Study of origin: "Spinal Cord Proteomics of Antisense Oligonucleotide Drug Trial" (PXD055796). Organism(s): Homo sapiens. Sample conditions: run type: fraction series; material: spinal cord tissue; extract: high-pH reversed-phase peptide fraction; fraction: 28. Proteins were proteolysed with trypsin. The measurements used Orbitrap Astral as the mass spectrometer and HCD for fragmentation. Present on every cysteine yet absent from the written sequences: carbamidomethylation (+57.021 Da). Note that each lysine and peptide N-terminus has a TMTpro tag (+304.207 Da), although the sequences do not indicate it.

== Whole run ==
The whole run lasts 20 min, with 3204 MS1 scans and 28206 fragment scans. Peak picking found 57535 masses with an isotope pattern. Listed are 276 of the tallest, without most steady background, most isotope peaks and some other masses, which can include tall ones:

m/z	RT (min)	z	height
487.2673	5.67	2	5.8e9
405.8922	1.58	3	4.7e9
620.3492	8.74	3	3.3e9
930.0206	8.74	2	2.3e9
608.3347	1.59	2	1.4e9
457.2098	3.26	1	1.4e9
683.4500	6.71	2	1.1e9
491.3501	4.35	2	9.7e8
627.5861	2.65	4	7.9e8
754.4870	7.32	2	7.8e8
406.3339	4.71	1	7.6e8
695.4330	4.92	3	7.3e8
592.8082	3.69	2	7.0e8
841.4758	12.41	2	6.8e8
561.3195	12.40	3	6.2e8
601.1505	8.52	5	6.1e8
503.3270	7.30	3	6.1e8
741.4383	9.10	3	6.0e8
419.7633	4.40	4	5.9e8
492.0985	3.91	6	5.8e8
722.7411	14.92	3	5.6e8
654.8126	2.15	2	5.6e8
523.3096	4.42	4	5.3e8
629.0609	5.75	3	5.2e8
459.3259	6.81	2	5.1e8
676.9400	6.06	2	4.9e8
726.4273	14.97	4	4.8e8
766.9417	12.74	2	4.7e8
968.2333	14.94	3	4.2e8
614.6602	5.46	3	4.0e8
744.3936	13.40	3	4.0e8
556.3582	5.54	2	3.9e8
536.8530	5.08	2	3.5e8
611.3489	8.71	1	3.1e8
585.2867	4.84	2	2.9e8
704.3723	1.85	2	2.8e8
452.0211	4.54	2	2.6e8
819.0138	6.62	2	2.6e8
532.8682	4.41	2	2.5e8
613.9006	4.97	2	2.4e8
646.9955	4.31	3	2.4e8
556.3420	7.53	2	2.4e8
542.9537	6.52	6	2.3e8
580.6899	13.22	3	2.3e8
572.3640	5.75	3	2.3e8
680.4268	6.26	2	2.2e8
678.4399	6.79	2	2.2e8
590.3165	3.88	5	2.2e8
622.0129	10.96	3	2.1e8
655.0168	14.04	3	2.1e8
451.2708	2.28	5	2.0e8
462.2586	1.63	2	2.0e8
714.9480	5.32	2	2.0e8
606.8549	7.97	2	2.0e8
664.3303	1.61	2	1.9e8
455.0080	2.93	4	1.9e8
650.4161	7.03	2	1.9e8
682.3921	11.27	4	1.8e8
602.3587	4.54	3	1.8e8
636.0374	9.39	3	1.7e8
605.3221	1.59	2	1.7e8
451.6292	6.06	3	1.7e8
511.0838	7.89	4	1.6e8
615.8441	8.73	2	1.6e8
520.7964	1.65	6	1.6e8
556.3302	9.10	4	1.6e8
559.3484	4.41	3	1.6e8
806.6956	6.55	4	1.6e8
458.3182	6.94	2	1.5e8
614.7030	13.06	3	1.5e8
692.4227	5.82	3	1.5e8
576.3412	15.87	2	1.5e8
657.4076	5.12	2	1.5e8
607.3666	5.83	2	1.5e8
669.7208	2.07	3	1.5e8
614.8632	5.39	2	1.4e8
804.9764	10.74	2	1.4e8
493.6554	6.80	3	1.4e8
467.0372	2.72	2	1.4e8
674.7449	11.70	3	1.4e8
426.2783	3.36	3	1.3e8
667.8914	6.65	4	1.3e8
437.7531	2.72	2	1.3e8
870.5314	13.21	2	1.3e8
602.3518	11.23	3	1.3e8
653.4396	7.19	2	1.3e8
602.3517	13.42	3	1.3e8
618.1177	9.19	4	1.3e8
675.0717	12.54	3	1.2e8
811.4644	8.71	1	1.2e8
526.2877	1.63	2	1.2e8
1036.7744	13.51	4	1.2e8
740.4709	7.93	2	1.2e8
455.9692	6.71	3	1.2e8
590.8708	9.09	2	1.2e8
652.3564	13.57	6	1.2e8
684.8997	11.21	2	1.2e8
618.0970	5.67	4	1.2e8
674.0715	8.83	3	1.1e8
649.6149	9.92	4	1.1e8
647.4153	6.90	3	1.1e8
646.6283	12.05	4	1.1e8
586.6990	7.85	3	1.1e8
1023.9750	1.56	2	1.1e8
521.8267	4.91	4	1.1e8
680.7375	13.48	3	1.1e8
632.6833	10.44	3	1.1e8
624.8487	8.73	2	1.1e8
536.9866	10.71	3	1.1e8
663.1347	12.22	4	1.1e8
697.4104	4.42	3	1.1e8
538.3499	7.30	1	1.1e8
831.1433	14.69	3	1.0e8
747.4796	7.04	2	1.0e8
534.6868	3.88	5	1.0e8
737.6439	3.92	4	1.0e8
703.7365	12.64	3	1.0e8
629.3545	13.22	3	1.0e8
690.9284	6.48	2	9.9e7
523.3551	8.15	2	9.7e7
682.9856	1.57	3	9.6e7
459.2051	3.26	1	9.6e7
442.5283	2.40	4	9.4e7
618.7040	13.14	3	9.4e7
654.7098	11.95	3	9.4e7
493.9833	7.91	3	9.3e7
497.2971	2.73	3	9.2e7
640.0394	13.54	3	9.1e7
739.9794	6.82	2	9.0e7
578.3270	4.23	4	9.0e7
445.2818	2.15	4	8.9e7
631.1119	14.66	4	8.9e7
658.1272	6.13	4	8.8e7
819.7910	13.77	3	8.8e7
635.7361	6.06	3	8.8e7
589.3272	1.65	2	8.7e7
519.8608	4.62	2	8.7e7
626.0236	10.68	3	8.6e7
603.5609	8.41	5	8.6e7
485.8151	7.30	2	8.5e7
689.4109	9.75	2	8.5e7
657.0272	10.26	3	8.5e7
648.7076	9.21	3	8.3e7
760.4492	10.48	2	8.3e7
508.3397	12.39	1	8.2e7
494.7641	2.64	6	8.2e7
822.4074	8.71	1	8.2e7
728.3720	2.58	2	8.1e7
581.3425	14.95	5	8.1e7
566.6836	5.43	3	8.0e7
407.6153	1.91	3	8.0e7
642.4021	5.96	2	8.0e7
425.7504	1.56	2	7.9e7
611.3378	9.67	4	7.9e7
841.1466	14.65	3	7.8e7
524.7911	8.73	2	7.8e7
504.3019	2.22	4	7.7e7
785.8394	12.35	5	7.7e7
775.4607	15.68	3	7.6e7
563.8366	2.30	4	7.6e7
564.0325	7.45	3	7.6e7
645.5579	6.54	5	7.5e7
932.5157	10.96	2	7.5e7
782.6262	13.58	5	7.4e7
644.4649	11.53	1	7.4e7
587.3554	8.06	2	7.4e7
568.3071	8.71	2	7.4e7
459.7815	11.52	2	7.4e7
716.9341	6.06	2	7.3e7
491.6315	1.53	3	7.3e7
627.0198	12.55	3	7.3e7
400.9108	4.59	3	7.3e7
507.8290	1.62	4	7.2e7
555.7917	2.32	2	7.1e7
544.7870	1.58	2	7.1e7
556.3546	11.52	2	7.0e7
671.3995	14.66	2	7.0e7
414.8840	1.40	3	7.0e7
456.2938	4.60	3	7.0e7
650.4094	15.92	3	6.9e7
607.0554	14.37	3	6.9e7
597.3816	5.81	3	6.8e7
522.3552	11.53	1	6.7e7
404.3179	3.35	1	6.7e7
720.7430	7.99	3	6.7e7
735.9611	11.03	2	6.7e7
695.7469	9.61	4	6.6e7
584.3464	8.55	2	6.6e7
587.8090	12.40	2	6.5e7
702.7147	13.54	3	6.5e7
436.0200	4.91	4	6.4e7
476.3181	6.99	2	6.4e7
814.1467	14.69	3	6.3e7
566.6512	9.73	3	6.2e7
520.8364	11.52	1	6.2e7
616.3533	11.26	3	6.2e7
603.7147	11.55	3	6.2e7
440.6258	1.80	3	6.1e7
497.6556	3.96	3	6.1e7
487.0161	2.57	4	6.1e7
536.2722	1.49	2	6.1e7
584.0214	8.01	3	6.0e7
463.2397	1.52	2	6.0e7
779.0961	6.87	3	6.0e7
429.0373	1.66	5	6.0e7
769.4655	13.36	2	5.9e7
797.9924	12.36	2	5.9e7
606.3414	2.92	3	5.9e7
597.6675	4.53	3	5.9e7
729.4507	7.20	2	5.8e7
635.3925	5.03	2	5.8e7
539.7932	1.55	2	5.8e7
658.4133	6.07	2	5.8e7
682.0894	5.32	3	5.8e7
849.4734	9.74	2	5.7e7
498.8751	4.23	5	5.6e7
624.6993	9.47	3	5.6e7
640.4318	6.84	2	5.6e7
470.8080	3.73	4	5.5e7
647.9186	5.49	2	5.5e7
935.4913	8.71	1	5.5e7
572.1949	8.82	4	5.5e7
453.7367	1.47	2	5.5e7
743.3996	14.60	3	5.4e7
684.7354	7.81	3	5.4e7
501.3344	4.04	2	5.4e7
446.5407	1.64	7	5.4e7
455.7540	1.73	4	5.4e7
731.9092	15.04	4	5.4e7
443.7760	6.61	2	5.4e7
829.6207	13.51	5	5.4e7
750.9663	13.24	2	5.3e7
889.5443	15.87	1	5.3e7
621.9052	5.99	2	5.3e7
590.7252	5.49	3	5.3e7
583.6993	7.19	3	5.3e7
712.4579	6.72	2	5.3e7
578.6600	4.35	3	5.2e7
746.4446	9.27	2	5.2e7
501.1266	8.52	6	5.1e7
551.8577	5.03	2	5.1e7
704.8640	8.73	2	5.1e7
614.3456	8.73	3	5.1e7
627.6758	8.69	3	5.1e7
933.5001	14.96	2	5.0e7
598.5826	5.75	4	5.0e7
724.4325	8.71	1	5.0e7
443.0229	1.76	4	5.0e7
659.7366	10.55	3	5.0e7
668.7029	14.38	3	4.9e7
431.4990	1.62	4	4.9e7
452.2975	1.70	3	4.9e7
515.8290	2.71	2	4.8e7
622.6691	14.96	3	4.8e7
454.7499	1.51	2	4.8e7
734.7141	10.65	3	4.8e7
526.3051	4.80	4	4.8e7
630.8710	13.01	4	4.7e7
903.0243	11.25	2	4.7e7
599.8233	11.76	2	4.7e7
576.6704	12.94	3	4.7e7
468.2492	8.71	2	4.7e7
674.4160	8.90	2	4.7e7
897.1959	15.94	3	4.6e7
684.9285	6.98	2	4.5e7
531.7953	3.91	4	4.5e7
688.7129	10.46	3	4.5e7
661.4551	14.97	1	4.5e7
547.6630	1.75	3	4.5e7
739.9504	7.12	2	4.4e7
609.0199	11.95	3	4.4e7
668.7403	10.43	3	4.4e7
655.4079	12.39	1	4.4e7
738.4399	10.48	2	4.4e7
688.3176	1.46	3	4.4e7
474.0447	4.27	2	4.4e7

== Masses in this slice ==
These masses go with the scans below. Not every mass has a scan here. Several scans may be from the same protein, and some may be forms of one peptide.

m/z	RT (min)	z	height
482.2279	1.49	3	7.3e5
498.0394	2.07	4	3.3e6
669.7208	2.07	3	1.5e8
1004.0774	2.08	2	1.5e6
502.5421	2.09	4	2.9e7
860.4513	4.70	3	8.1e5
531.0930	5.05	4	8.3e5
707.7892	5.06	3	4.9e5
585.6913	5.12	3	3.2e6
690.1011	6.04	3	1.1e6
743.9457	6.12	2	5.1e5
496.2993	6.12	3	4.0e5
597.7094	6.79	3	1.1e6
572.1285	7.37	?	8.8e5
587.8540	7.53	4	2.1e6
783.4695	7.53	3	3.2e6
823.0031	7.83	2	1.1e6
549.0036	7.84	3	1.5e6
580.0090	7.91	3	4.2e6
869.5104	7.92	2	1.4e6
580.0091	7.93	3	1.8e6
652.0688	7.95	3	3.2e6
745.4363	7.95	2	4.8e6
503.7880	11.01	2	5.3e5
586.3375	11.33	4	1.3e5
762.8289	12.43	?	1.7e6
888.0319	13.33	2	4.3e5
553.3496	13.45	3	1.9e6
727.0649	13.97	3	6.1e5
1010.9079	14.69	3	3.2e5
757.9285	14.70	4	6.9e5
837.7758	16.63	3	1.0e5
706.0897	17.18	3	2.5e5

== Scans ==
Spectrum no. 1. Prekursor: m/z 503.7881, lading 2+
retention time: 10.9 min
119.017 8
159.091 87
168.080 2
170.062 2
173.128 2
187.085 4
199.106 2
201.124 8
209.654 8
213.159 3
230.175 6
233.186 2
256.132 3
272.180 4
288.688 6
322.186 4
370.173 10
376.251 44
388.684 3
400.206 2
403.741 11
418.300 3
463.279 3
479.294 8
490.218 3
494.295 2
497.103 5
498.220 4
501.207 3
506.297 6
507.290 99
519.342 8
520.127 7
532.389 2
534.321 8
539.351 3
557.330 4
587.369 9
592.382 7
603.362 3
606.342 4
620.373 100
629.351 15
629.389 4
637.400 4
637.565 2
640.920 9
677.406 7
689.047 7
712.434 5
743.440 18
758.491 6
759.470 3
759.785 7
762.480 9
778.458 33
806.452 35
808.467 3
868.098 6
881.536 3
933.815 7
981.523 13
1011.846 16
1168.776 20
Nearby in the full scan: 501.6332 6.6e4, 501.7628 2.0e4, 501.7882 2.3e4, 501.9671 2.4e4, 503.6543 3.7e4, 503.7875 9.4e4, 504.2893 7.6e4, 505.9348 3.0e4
Peaks accounted for: none made
Call: no reliable match

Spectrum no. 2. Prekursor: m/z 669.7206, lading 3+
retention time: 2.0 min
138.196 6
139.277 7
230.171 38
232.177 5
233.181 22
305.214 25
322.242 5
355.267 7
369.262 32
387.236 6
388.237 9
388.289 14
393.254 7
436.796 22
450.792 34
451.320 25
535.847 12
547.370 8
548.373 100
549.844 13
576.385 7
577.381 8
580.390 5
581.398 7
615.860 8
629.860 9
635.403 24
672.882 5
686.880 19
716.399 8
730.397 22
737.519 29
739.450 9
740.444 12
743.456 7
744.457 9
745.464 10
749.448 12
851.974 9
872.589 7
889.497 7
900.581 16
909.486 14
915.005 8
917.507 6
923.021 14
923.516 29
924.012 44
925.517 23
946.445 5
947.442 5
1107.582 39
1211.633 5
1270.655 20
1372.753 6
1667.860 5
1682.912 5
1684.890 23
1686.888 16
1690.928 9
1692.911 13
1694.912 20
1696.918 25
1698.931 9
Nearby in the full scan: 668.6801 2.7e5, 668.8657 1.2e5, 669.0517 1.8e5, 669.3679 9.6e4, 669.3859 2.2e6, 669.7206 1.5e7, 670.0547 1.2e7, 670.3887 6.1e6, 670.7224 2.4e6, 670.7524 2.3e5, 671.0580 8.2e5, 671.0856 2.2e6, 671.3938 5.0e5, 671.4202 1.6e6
Peaks accounted for: {"451.320": "y1", "548.373": "y2", "635.403": "y3", "749.448": "y4", "909.486": "y5", "1107.582": "y7", "737.519": "b1", "369.262": "b1^2", "900.581": "b2", "450.792": "b2^2", "549.844": "b4^2", "629.860": "b5^2", "1372.753": "b6", "686.880": "b6^2", "730.397": "b7^2", "872.589": "a2", "305.214": "cleaved tag"}
Call: KYPTCNSPK
Estimated confidence: 0.99

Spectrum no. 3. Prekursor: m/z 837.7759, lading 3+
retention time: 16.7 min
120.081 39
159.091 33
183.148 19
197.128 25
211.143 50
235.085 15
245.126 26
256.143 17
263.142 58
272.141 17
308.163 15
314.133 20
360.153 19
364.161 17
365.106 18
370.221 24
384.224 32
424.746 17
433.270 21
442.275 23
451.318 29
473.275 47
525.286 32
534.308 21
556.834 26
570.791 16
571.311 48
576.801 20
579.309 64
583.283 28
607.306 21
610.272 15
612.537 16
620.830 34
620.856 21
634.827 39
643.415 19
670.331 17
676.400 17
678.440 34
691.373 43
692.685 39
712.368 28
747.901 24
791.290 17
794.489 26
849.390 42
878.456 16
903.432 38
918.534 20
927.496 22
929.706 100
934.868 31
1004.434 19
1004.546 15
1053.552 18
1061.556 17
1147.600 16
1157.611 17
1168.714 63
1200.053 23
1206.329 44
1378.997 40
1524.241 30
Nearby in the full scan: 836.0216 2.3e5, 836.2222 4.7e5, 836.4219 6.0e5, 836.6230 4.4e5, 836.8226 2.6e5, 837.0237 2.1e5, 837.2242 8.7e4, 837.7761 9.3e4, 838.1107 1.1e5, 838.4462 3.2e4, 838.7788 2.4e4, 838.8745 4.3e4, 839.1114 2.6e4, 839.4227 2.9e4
Peaks accounted for: {"263.142": "y2", "473.275": "y4", "442.275": "b1", "571.311": "b2", "384.224": "b4^2", "570.791": "b8^2", "634.827": "b9^2", "691.373": "b10^2", "747.901": "b11^2", "903.432": "y7-17", "120.081": "immonium F", "159.091": "immonium W"}
Call: HEPVGVCGQIIPWNFPLLM
Estimated confidence: 0.99

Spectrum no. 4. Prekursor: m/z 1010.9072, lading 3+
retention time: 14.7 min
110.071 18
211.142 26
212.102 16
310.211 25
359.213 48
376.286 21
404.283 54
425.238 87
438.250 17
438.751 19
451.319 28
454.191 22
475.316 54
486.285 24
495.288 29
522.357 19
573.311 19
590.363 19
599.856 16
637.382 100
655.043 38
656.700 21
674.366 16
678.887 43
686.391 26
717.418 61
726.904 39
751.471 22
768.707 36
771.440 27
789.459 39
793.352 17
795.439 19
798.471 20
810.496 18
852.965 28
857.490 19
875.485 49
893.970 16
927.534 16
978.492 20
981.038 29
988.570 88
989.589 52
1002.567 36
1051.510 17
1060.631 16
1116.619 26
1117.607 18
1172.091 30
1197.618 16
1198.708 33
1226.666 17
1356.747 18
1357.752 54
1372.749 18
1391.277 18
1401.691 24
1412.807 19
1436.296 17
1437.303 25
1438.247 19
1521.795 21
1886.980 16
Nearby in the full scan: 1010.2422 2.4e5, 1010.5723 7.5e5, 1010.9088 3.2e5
Peaks accounted for: {"451.319": "y1", "522.357": "y2", "637.382": "y3", "1356.747": "y10", "678.887": "y10^2", "404.283": "b1", "475.316": "b2", "717.418": "b4", "875.485": "b6", "988.570": "b7", "1198.708": "b9", "1412.807": "b11", "927.534": "y6-17", "726.904": "y11-17^2", "771.440": "b5-17", "857.490": "b6-18", "376.286": "a1", "310.211": "internal PLV", "425.238": "internal PLVD", "110.071": "immonium H", "1357.752": "y10+i"}
Call: VANQASLPLVDFIIQNGGHLDAK via the M+2 peak
Estimated confidence: 0.99

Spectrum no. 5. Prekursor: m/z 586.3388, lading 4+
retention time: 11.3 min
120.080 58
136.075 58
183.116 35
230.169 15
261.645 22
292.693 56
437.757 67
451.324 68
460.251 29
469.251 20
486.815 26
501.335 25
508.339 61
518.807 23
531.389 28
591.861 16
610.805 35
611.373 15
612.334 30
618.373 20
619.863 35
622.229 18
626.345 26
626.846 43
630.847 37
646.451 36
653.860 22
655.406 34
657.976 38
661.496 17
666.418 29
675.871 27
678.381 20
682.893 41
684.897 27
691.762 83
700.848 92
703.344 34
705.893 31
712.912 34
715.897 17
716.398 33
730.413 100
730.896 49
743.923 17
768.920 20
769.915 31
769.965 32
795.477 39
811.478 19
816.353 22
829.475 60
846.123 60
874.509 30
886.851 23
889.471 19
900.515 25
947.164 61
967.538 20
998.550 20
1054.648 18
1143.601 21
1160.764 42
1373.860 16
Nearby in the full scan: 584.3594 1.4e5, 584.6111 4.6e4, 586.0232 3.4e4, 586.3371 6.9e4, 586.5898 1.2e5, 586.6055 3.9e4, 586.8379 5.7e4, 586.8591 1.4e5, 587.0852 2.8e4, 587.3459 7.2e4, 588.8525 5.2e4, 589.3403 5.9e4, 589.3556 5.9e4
Peaks accounted for: {"508.339": "y2", "655.406": "y3", "678.381": "y11^2", "874.509": "b5", "437.757": "b5^2", "630.847": "b9^2", "715.897": "b11^2", "120.080": "immonium F", "136.075": "immonium Y"}
Call: IGHYVLGDTLGVGTFGK
Estimated confidence: 0.90

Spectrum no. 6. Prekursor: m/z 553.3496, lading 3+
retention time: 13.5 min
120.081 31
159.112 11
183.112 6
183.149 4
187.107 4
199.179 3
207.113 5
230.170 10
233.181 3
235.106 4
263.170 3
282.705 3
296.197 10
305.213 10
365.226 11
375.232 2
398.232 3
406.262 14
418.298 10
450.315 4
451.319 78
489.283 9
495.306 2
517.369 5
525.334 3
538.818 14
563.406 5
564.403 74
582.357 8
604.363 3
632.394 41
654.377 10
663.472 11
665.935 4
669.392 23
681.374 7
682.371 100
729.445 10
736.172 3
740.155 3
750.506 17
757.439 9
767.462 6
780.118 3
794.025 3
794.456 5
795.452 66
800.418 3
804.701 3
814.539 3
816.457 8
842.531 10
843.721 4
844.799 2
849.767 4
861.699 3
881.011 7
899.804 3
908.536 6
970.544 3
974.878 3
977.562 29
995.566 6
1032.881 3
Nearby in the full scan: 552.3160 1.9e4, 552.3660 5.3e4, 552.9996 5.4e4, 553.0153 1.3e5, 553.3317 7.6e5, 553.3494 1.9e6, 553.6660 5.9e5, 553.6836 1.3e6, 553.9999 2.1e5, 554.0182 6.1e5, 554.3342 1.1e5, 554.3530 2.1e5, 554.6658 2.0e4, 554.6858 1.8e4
Peaks accounted for: {"451.319": "y1", "564.403": "y2", "282.705": "y2^2", "663.472": "y3", "750.506": "y4", "406.262": "b1", "682.371": "b3", "795.452": "b4", "908.536": "b5", "995.566": "b6", "977.562": "b6-18", "525.334": "a2", "654.377": "a3", "767.462": "a4", "159.112": "internal SV-28", "187.107": "internal SV", "120.081": "immonium F", "305.213": "cleaved tag"}
Call: TFELISVIK
Estimated confidence: 0.99
Further peaks fit a co-eluting peptide: LVDPLFSMK, charge 3, m/z 553.33; its peaks: b2 517.369, y2 582.357, b3 632.394, y3 669.392, b4 729.445, y4 816.457, b5 842.531

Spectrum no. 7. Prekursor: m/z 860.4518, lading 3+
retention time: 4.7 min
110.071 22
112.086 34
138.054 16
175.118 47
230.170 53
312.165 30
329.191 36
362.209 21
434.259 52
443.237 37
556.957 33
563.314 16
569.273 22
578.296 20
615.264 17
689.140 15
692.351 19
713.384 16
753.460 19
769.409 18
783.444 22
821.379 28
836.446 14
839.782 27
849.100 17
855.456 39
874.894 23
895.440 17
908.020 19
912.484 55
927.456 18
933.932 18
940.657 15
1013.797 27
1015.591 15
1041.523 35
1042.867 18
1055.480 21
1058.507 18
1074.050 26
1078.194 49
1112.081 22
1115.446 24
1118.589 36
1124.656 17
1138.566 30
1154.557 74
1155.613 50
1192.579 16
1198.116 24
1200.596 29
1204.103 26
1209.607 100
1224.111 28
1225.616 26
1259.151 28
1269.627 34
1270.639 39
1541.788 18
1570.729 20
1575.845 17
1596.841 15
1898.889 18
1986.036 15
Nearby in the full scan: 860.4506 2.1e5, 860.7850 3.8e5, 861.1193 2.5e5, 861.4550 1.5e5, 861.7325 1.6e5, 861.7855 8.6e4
Peaks accounted for: {"175.118": "y1", "329.191": "y3", "443.237": "y4", "783.444": "y8", "912.484": "y9", "1041.523": "y10", "1269.627": "y12", "434.259": "b1", "692.351": "b3", "821.379": "b4", "927.456": "b11^2", "312.165": "y3-17", "895.440": "y9-17", "112.086": "immonium R-17", "1270.639": "y12+i"}
Call: EEEEGKDIEEGAIVNPGR
Estimated confidence: 0.99

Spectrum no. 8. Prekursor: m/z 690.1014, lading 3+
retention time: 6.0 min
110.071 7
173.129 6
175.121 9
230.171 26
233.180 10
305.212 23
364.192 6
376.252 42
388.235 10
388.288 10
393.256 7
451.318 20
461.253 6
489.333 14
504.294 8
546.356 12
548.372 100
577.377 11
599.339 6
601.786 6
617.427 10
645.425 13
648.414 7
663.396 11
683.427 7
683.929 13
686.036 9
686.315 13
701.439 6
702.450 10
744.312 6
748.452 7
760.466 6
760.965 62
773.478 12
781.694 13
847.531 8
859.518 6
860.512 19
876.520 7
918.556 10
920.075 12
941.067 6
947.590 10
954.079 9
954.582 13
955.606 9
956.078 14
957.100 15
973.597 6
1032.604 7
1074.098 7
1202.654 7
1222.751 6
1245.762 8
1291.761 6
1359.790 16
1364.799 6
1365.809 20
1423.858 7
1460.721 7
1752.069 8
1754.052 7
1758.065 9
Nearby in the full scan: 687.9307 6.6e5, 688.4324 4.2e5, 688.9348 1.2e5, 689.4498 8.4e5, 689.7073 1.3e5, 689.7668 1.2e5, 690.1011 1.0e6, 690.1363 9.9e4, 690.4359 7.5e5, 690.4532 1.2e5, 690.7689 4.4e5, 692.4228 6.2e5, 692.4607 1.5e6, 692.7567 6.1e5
Peaks accounted for: {"451.318": "y1", "548.372": "y2", "663.396": "y3", "648.414": "y6^2", "683.929": "y7^2", "1423.858": "y8", "376.252": "b1", "489.333": "b2", "546.356": "b3", "645.425": "b4", "702.450": "b5", "773.478": "b6", "860.512": "b7", "973.597": "b8", "760.965": "b10^2", "617.427": "a4", "748.452": "internal SIKD", "305.212": "cleaved tag"}
Call: ALGVGASIKDPK
Estimated confidence: 0.99

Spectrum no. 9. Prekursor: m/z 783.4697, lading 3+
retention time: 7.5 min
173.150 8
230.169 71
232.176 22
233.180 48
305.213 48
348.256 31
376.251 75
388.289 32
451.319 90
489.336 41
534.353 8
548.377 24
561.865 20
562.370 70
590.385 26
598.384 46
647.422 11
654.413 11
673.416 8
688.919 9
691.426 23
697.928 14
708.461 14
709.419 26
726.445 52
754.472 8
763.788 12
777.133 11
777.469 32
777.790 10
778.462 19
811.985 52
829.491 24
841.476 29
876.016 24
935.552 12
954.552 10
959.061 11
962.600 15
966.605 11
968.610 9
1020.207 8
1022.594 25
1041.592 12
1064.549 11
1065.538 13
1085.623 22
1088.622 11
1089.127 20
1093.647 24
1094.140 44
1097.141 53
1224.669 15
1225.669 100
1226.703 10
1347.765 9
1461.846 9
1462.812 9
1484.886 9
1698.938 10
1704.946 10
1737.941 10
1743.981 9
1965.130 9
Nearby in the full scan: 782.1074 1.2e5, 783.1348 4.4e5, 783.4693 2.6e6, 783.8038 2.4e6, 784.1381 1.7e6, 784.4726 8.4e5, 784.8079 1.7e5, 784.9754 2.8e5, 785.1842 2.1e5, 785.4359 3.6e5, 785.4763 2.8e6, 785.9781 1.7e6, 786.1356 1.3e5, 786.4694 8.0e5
Peaks accounted for: {"451.319": "y1", "598.384": "y2", "726.445": "y3", "841.476": "y4", "954.552": "y5", "1041.592": "y6", "1225.669": "y8", "829.491": "y9^2", "376.251": "b1", "489.336": "b2", "590.385": "b3", "691.426": "b4", "562.370": "b5^2", "654.413": "b7^2", "697.928": "b8^2", "754.472": "b9^2", "811.985": "b10^2", "876.016": "b11^2", "709.419": "y3-17", "673.416": "b4-18", "688.919": "b8-18^2", "348.256": "a1", "777.469": "precursor-18^3", "777.790": "precursor-17^3", "534.353": "internal TK", "305.213": "cleaved tag"}
Call: ALTTKPSSLDQFK
Estimated confidence: 0.99

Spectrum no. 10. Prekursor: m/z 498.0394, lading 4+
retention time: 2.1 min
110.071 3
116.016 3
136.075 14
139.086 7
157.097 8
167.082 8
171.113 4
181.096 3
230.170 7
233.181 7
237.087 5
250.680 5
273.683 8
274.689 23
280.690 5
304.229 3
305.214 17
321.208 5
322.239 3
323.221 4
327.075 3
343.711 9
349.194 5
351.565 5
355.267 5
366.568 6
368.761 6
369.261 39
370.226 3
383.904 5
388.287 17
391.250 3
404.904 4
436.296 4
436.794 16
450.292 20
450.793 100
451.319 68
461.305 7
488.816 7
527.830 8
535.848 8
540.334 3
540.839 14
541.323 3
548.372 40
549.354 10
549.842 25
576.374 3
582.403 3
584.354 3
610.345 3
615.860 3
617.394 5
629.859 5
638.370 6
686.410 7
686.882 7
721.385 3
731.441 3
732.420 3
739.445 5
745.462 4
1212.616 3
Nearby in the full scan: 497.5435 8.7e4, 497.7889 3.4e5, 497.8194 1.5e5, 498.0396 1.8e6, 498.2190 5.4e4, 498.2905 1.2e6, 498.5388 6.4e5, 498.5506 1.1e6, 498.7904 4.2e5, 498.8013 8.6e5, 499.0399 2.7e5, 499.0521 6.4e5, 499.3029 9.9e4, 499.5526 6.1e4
Compared with scan 2, this peptide measures about 18.01 Da lighter. The peaks in common include that scan's b1^2, b2^2, b4^2, b5^2, b6^2, y1 and y2. Shifted by that mass, divided by the ion's charge: that scan's b7^2 to 721.385, y3 to 617.394, y4 to 731.441.
Peaks accounted for: {"451.319": "y1", "548.372": "y2", "274.689": "y2^2", "617.394": "y3", "731.441": "y4", "369.261": "b1^2", "450.793": "b2^2", "549.842": "b4^2", "629.859": "b5^2", "686.882": "b6^2", "721.385": "b7^2", "540.839": "b4-18^2", "541.323": "b4-17^2", "139.086": "internal S[Dehydrated]P-28", "167.082": "internal S[Dehydrated]P", "136.075": "immonium Y", "305.214": "cleaved tag"}
Call: KYPTCNS[Dehydrated]PK
Estimated confidence: 0.90

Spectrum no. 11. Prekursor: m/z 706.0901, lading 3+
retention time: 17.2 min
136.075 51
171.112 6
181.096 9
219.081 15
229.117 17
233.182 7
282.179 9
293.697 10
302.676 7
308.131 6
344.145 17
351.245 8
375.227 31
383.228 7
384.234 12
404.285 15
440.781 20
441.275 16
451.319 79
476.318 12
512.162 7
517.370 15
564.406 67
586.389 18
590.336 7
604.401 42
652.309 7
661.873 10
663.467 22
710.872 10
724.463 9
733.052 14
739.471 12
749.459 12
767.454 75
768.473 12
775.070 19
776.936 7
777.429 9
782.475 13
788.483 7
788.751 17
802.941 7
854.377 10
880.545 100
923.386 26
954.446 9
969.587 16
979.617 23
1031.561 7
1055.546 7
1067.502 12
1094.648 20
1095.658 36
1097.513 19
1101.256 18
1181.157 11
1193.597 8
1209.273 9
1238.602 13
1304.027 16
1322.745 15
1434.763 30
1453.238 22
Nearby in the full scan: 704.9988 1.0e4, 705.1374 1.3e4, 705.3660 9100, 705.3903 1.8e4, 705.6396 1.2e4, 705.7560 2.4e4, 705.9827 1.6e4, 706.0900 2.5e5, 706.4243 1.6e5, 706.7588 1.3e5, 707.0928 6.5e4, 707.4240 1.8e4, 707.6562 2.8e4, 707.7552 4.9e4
Peaks accounted for: {"451.319": "y1", "564.406": "y2", "663.467": "y3", "404.285": "b1", "517.370": "b2", "604.401": "b3", "767.454": "b4", "880.545": "b5", "979.617": "b6", "1094.648": "b7", "1322.745": "b9", "586.389": "b3-18", "749.459": "b4-18", "739.471": "a4", "229.117": "internal DL", "344.145": "internal DLD", "441.275": "internal LVDL", "136.075": "immonium Y"}
Call: VISYLVDLDMVLK
Estimated confidence: 0.99

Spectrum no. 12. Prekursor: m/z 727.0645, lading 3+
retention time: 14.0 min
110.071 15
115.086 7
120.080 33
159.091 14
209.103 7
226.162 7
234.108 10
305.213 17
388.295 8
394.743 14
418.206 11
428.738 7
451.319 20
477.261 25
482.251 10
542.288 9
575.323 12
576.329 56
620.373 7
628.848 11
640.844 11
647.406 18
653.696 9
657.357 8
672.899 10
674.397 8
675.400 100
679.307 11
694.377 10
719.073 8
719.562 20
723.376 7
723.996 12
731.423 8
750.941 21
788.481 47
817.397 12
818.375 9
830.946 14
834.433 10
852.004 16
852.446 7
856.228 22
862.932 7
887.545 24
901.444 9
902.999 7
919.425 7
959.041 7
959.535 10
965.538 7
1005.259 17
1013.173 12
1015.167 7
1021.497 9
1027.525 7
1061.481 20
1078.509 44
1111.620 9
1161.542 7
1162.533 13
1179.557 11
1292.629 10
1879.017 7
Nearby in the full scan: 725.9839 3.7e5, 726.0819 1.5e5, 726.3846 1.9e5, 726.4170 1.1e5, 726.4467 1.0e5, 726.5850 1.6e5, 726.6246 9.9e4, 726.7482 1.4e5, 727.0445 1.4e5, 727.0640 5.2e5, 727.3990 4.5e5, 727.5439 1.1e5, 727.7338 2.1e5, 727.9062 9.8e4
Peaks accounted for: {"234.108": "y2", "679.307": "y7", "418.206": "y8^2", "1021.497": "y9", "1078.509": "y10", "1179.557": "y11", "1292.629": "y12", "477.261": "b2", "576.329": "b3", "675.400": "b4", "788.481": "b5", "887.545": "b6", "750.941": "b11^2", "817.397": "y8-18", "818.375": "y8-17", "1061.481": "y10-17", "1161.542": "y11-18", "1162.533": "y11-17", "647.406": "a4", "120.080": "immonium F", "159.091": "immonium W", "305.213": "cleaved tag"}
Call: GDVVIVLTGWRPGSGFTN
Estimated confidence: 0.99

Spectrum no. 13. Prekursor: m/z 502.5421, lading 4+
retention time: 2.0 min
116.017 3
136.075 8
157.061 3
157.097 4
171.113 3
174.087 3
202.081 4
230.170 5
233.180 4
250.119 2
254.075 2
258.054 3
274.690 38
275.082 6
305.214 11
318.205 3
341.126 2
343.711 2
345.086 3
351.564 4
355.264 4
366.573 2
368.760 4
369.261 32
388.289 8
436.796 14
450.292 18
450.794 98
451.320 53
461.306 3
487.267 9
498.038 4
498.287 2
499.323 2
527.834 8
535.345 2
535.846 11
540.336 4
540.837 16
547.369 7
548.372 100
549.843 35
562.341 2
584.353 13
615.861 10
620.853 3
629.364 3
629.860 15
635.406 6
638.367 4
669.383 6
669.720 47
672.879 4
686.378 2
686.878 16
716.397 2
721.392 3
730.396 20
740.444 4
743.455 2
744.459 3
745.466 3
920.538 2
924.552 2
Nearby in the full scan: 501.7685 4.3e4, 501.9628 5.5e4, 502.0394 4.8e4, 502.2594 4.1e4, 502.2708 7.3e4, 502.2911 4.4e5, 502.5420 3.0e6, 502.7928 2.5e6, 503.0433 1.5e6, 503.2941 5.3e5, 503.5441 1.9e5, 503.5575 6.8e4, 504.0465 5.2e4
The same neutral mass as scan 2, at another charge and at about the same time. Shared peaks include that scan's b2^2, b4^2, b5^2, b6^2, b7^2, y1, y2 and y3.
Peaks accounted for: {"451.320": "y1", "548.372": "y2", "274.690": "y2^2", "635.406": "y3", "318.205": "y3^2", "369.261": "b1^2", "450.794": "b2^2", "499.323": "b3^2", "549.843": "b4^2", "629.860": "b5^2", "686.878": "b6^2", "730.396": "b7^2", "540.837": "b4-18^2", "620.853": "b5-18^2", "721.392": "b7-18^2", "498.038": "precursor-18^4", "498.287": "precursor-17^4", "669.720": "precursor^3", "174.087": "internal NS-28", "202.081": "internal NS", "275.082": "internal CN", "136.075": "immonium Y", "305.214": "cleaved tag"}
Call: KYPTCNSPK
Estimated confidence: 0.99

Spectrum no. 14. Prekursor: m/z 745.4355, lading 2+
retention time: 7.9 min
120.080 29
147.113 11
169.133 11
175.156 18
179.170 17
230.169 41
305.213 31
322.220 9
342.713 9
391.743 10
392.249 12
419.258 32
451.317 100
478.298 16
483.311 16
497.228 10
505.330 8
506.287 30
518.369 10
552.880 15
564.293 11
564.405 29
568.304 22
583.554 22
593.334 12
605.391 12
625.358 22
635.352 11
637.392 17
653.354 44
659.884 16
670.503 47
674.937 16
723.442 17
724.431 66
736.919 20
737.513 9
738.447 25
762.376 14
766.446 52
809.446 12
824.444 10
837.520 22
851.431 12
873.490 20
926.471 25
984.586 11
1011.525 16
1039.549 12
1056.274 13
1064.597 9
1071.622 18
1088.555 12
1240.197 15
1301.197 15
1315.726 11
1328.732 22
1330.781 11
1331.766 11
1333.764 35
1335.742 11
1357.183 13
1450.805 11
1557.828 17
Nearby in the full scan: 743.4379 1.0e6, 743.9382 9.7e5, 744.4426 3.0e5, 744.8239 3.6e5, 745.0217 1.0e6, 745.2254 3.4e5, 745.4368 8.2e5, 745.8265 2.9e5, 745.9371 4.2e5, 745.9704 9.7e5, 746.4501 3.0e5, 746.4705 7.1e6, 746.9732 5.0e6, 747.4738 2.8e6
Peaks accounted for: {"451.317": "y1", "564.405": "y2", "724.431": "y3", "837.520": "y4", "984.586": "y5", "1071.622": "y6", "419.258": "b1", "506.287": "b2", "653.354": "b3", "766.446": "b4", "926.471": "b5", "1039.549": "b6", "635.352": "b3-18", "478.298": "a2", "625.358": "a3", "738.447": "a4", "736.919": "precursor-17^2", "120.080": "immonium F", "305.213": "cleaved tag"}
Call: NSFICLK
Estimated confidence: 0.99

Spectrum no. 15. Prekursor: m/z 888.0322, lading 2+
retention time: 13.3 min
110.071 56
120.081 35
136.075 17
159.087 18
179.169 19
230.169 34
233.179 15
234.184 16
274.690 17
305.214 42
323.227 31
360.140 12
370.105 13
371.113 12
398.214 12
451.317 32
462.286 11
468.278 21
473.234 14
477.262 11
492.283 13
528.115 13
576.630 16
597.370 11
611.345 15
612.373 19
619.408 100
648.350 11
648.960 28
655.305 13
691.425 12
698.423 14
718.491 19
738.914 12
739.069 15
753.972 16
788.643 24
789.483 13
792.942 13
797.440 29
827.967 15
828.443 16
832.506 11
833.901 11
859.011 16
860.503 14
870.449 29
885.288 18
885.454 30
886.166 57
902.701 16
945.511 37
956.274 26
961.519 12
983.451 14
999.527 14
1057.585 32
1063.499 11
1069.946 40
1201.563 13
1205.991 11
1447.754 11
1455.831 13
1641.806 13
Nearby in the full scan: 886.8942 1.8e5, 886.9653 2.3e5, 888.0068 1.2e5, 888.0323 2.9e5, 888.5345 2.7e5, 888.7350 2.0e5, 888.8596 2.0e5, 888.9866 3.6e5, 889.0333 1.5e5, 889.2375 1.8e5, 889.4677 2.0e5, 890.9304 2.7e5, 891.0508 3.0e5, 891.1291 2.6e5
Peaks accounted for: {"451.317": "y1", "619.408": "y3", "718.491": "y4", "468.278": "b1", "797.440": "b4", "1057.585": "b6", "120.081": "immonium F", "136.075": "immonium Y", "305.214": "cleaved tag"}
Call: YTLDFLVPAK
Estimated confidence: 0.98

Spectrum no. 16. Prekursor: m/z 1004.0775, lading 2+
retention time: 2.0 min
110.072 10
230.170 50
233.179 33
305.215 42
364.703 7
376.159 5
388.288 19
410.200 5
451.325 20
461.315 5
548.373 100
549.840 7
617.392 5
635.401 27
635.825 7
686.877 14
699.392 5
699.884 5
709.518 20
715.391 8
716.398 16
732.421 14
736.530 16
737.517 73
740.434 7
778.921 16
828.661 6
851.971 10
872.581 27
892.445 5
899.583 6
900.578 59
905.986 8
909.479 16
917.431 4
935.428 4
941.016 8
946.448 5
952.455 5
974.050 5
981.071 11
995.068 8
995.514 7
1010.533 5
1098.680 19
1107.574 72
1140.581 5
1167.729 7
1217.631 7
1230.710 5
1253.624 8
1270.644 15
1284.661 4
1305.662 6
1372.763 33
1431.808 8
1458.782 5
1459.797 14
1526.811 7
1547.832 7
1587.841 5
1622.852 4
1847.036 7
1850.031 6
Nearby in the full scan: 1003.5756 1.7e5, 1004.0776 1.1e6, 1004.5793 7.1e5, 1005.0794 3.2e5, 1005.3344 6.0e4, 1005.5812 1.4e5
Same neutral mass as scan 2, at another charge and at about the same time. Shared peaks include scan 2's b4^2, b6, b6^2, y1, y2, y3, y5 and y7.
Peaks accounted for: {"451.325": "y1", "548.373": "y2", "635.401": "y3", "909.479": "y5", "1010.533": "y6", "1107.574": "y7", "1270.644": "y8", "635.825": "y8^2", "737.517": "b1", "900.578": "b2", "1098.680": "b4", "549.840": "b4^2", "1372.763": "b6", "686.877": "b6^2", "1459.797": "b7", "778.921": "b8^2", "617.392": "y3-18", "732.421": "y4-17", "892.445": "y5-17", "1253.624": "y8-17", "709.518": "a1", "872.581": "a2", "995.068": "precursor-18^2", "305.215": "cleaved tag"}
Call: KYPTCNSPK
Estimated confidence: 0.99

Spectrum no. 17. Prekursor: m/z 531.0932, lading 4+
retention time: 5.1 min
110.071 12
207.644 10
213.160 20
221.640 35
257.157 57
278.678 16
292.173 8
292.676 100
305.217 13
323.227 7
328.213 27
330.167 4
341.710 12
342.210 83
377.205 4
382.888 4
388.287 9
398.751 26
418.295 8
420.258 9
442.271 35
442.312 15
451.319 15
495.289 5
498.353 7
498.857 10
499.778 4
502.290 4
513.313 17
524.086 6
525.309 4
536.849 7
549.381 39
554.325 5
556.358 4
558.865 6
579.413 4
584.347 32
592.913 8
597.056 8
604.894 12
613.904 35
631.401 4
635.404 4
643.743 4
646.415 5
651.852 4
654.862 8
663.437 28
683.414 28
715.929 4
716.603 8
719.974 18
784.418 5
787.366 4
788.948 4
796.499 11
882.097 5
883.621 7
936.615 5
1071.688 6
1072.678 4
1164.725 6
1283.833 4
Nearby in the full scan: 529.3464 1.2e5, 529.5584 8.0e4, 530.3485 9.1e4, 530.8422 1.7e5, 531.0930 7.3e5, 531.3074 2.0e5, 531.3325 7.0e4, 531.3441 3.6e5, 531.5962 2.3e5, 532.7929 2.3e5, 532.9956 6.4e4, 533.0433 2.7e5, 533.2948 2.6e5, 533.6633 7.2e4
Peaks accounted for: {"451.319": "y1", "883.621": "y2", "442.312": "y2^2", "498.857": "y3^2", "549.381": "y4^2", "613.904": "y5^2", "663.437": "y6^2", "719.974": "y7^2", "442.271": "b1", "221.640": "b1^2", "513.313": "b2", "257.157": "b2^2", "584.347": "b3", "292.676": "b3^2", "683.414": "b4", "342.210": "b4^2", "796.499": "b5", "398.751": "b5^2", "604.894": "y5-18^2", "554.325": "b8-18^2", "556.358": "a3", "213.160": "internal VL", "330.167": "internal VET", "110.071": "immonium H"}
Call: HAAVLVETIKK
Estimated confidence: 0.99

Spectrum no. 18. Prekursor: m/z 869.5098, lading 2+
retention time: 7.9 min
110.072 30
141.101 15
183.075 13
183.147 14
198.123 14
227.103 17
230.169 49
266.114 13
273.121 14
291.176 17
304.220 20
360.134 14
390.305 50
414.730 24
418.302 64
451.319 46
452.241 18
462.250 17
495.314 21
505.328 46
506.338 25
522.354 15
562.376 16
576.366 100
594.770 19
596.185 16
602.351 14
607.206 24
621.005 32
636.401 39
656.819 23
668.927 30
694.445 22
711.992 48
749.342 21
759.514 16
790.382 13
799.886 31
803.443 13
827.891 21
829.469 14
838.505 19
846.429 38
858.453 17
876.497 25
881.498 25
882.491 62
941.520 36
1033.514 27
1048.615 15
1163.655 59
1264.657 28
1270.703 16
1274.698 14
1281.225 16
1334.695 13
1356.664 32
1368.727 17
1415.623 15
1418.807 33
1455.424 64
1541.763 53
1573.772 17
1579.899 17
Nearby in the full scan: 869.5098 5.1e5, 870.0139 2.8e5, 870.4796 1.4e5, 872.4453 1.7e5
Peaks accounted for: {"451.319": "y1", "522.354": "y2", "636.401": "y3", "881.498": "y6", "418.302": "b1", "505.328": "b2", "576.366": "b3", "390.305": "a1", "360.134": "internal GMGN"}
Call: LSAPLAGMGNAK
Estimated confidence: 0.99

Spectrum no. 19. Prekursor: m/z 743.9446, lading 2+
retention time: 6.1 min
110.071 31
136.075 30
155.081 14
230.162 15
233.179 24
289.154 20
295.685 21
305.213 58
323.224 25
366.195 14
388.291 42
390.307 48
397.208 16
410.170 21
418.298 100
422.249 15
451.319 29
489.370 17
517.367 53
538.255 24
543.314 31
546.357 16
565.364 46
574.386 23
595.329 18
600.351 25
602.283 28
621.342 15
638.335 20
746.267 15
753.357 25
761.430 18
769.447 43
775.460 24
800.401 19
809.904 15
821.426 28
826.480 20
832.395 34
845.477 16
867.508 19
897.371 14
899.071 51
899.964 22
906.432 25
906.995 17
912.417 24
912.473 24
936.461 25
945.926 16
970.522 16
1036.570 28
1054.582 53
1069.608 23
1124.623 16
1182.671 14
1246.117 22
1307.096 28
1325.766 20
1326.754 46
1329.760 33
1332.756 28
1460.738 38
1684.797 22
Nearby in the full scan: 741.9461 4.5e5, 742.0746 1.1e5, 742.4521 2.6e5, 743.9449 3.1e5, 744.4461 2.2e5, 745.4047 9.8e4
Peaks accounted for: {"451.319": "y1", "565.364": "y3", "769.447": "y5", "826.480": "y6", "970.522": "y8", "1069.608": "y9", "418.298": "b1", "517.367": "b2", "574.386": "b3", "775.460": "b6", "1036.570": "b9", "390.307": "a1", "489.370": "a2", "305.213": "cleaved tag"}
Call: LVGSGGFGGK
Estimated confidence: 0.99

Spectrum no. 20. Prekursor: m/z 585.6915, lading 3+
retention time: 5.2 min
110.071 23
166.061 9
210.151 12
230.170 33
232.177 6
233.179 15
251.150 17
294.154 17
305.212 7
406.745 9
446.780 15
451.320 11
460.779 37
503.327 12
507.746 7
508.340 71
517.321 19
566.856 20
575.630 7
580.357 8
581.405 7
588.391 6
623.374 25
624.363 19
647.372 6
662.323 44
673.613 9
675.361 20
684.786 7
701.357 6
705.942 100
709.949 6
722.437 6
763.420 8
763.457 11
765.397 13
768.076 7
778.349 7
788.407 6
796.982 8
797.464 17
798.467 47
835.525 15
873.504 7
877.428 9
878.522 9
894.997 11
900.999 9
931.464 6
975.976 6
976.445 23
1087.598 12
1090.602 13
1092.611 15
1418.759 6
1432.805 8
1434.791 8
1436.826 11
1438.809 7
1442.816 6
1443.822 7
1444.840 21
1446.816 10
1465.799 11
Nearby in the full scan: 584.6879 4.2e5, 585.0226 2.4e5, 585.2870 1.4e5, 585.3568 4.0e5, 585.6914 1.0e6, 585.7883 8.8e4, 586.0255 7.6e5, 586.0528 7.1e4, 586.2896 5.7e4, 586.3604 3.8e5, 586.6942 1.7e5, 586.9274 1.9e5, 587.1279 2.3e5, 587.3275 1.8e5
Peaks accounted for: {"451.320": "y1", "508.340": "y2", "623.374": "y3", "722.437": "y4", "835.525": "y5", "460.779": "b5^2", "517.321": "b6^2", "566.856": "b7^2", "624.363": "b8^2", "580.357": "a3", "305.212": "cleaved tag"}
Call: TTTRRIVDGK
Estimated confidence: 0.35
Other candidates: other (0.65)

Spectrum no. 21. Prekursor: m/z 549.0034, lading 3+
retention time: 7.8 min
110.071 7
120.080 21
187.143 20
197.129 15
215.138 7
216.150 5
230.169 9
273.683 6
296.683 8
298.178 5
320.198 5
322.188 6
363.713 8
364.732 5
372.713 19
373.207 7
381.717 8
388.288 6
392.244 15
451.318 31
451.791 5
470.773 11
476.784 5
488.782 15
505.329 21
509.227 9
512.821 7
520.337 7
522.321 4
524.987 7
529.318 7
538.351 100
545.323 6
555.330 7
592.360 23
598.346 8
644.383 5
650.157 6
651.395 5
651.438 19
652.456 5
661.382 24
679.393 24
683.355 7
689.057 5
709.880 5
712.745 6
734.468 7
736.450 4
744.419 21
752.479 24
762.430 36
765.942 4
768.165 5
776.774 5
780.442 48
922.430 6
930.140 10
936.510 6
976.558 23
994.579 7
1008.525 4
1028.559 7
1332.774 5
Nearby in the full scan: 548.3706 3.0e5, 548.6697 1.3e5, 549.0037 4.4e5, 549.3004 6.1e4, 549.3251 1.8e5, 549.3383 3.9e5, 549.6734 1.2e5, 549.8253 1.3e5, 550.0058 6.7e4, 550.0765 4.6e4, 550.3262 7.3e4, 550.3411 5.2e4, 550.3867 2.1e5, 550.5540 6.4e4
Peaks accounted for: {"451.318": "y1", "538.351": "y2", "651.438": "y3", "752.479": "y4", "392.244": "b1", "505.329": "b2", "592.360": "b3", "679.393": "b4", "780.442": "b5", "994.579": "b7", "520.337": "y2-18", "734.468": "y4-18", "661.382": "b4-18", "762.430": "b5-18", "976.558": "b7-18", "651.395": "a4", "187.143": "internal TL-28", "197.129": "internal TL-18", "215.138": "internal TL"}
Call: SLSSTLTLSK
Estimated confidence: 0.99

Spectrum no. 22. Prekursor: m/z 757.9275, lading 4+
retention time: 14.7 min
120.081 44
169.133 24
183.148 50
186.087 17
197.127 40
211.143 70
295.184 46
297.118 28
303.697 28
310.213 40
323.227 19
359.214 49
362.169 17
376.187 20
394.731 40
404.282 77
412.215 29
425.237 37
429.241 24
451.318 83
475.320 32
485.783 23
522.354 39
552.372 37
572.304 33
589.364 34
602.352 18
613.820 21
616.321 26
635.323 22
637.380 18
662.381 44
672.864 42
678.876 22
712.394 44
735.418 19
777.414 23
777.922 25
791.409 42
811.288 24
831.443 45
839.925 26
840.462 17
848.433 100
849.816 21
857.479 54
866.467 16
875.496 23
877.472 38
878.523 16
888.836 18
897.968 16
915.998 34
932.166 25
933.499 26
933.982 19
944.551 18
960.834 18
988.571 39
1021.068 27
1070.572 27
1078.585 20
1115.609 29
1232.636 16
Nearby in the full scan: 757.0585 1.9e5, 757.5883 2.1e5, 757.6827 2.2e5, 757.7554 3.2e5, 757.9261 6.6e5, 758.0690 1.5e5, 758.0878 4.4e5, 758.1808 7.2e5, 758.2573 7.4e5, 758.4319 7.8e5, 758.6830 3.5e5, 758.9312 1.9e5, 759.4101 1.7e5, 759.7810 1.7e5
Peaks accounted for: {"451.318": "y1", "522.354": "y2", "637.380": "y3", "944.551": "y6", "1115.609": "y8", "678.876": "y10^2", "735.418": "y11^2", "866.467": "y13^2", "915.998": "y14^2", "1021.068": "y16^2", "404.282": "b1", "475.320": "b2", "589.364": "b3", "875.496": "b6", "988.571": "b7", "613.820": "y9-17^2", "857.479": "b6-18", "310.213": "internal PLV", "362.169": "internal VDF", "376.187": "internal DFI", "425.237": "internal PLVD", "572.304": "internal PLVDF", "120.081": "immonium F"}
Call: VANQASLPLVDFIIQNGGHLDAK
Estimated confidence: 0.99

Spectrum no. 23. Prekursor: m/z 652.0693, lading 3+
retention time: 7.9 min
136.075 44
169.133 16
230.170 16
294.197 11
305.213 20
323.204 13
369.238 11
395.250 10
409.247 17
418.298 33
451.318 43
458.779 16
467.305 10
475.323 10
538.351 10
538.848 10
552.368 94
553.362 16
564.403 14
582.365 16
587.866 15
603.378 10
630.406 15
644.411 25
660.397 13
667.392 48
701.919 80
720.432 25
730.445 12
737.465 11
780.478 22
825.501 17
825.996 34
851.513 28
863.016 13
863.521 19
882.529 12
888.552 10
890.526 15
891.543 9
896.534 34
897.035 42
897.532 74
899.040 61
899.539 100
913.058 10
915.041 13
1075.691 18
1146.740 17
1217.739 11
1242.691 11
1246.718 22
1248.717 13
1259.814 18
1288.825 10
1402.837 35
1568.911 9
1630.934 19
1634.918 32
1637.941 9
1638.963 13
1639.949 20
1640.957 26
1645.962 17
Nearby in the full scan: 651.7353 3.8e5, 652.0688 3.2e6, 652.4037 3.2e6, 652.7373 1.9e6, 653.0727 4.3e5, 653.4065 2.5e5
Peaks accounted for: {"451.318": "y1", "552.368": "y2", "667.392": "y3", "780.478": "y4", "851.513": "y5", "1217.739": "y9", "418.298": "b1", "737.465": "b3", "369.238": "b3^2", "587.866": "b8^2", "644.411": "b9^2", "1402.837": "b10", "701.919": "b10^2", "720.432": "b3-17", "409.247": "b4-17^2", "458.779": "b5-17^2", "553.362": "a2", "136.075": "immonium Y", "305.213": "cleaved tag"}
Call: LYRPVAVALDTK
Estimated confidence: 0.99

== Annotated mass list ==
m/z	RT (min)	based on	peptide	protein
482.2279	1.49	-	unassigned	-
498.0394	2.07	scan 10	KYPTCNS[Dehydrated]PK	PTPRZ1
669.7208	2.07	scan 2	KYPTCNSPK	PTPRZ1
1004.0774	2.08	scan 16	KYPTCNSPK	PTPRZ1
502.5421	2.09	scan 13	KYPTCNSPK	PTPRZ1
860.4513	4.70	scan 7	EEEEGKDIEEGAIVNPGR	PTPRZ1
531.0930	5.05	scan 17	HAAVLVETIKK	CLASP2
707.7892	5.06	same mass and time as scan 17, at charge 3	HAAVLVETIKK	CLASP2
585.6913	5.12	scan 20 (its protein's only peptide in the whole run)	TTTRRIVDGK (only a guess)	KRT18 (or a close relative), if the peptide is right (rests on one peptide)
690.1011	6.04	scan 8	ALGVGASIKDPK	HSD17B4
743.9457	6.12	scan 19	LVGSGGFGGK	HSD17B4
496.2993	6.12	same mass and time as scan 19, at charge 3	LVGSGGFGGK	HSD17B4
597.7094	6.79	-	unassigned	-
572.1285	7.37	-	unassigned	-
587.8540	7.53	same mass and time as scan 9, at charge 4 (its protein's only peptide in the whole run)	ALTTKPSSLDQFK	ELMO1 (rests on one peptide)
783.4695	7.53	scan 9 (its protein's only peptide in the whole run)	ALTTKPSSLDQFK	ELMO1 (rests on one peptide)
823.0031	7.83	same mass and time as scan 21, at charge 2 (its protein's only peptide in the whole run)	SLSSTLTLSK	IGKC (or a close relative) (rests on one peptide)
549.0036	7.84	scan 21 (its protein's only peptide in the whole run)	SLSSTLTLSK	IGKC (or a close relative) (rests on one peptide)
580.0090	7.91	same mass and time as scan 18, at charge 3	LSAPLAGMGNAK	CLASP2
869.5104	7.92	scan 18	LSAPLAGMGNAK	CLASP2
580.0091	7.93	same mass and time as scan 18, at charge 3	LSAPLAGMGNAK	CLASP2
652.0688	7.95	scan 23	LYRPVAVALDTK	PKM
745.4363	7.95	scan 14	NSFICLK	OGN
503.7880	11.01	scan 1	unassigned	-
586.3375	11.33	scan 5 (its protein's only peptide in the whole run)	IGHYVLGDTLGVGTFGK	PRKAA2 (rests on one peptide)
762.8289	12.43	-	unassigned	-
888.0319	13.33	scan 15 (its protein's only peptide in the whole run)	YTLDFLVPAK	ARHGEF40 (rests on one peptide)
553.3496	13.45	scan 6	TFELISVIK	PTPRZ1
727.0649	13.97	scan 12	GDVVIVLTGWRPGSGFTN	PKM
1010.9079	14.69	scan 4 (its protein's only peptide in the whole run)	VANQASLPLVDFIIQNGGHLDAK via the M+2 peak	ASAP3 (rests on one peptide)
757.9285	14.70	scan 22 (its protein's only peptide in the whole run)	VANQASLPLVDFIIQNGGHLDAK	ASAP3 (rests on one peptide)
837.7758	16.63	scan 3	HEPVGVCGQIIPWNFPLLM	ALDH2
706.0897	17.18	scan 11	VISYLVDLDMVLK	ALDH2

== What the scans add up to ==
- Scans 2, 6, 7, 10, 13 and 16: 3 peptides of Receptor-type tyrosine-protein phosphatase zeta (PTPRZ1, P23471). These scans cover residues 52-60, 430-447 and 2201-2209 of its 2315 residues.
- Scans 3 and 11: 2 peptides of Aldehyde dehydrogenase, mitochondrial (ALDH2, P05091). These scans cover residues 132-144 and 173-191 of its 517 residues.
- Scans 8 and 19: 2 peptides of Peroxisomal multifunctional enzyme type 2 (HSD17B4, P51659). These scans cover residues 348-359 and 463-472 of its 736 residues.
- Scans 12 and 23: 2 peptides of Pyruvate kinase PKM (PKM, P14618). These scans cover residues 104-115 and 506-523 of its 531 residues.
- Scans 17 and 18: 2 peptides of CLIP-associating protein 2 (CLASP2, O75122). These scans cover residues 251-261 and 429-440 of its 1294 residues.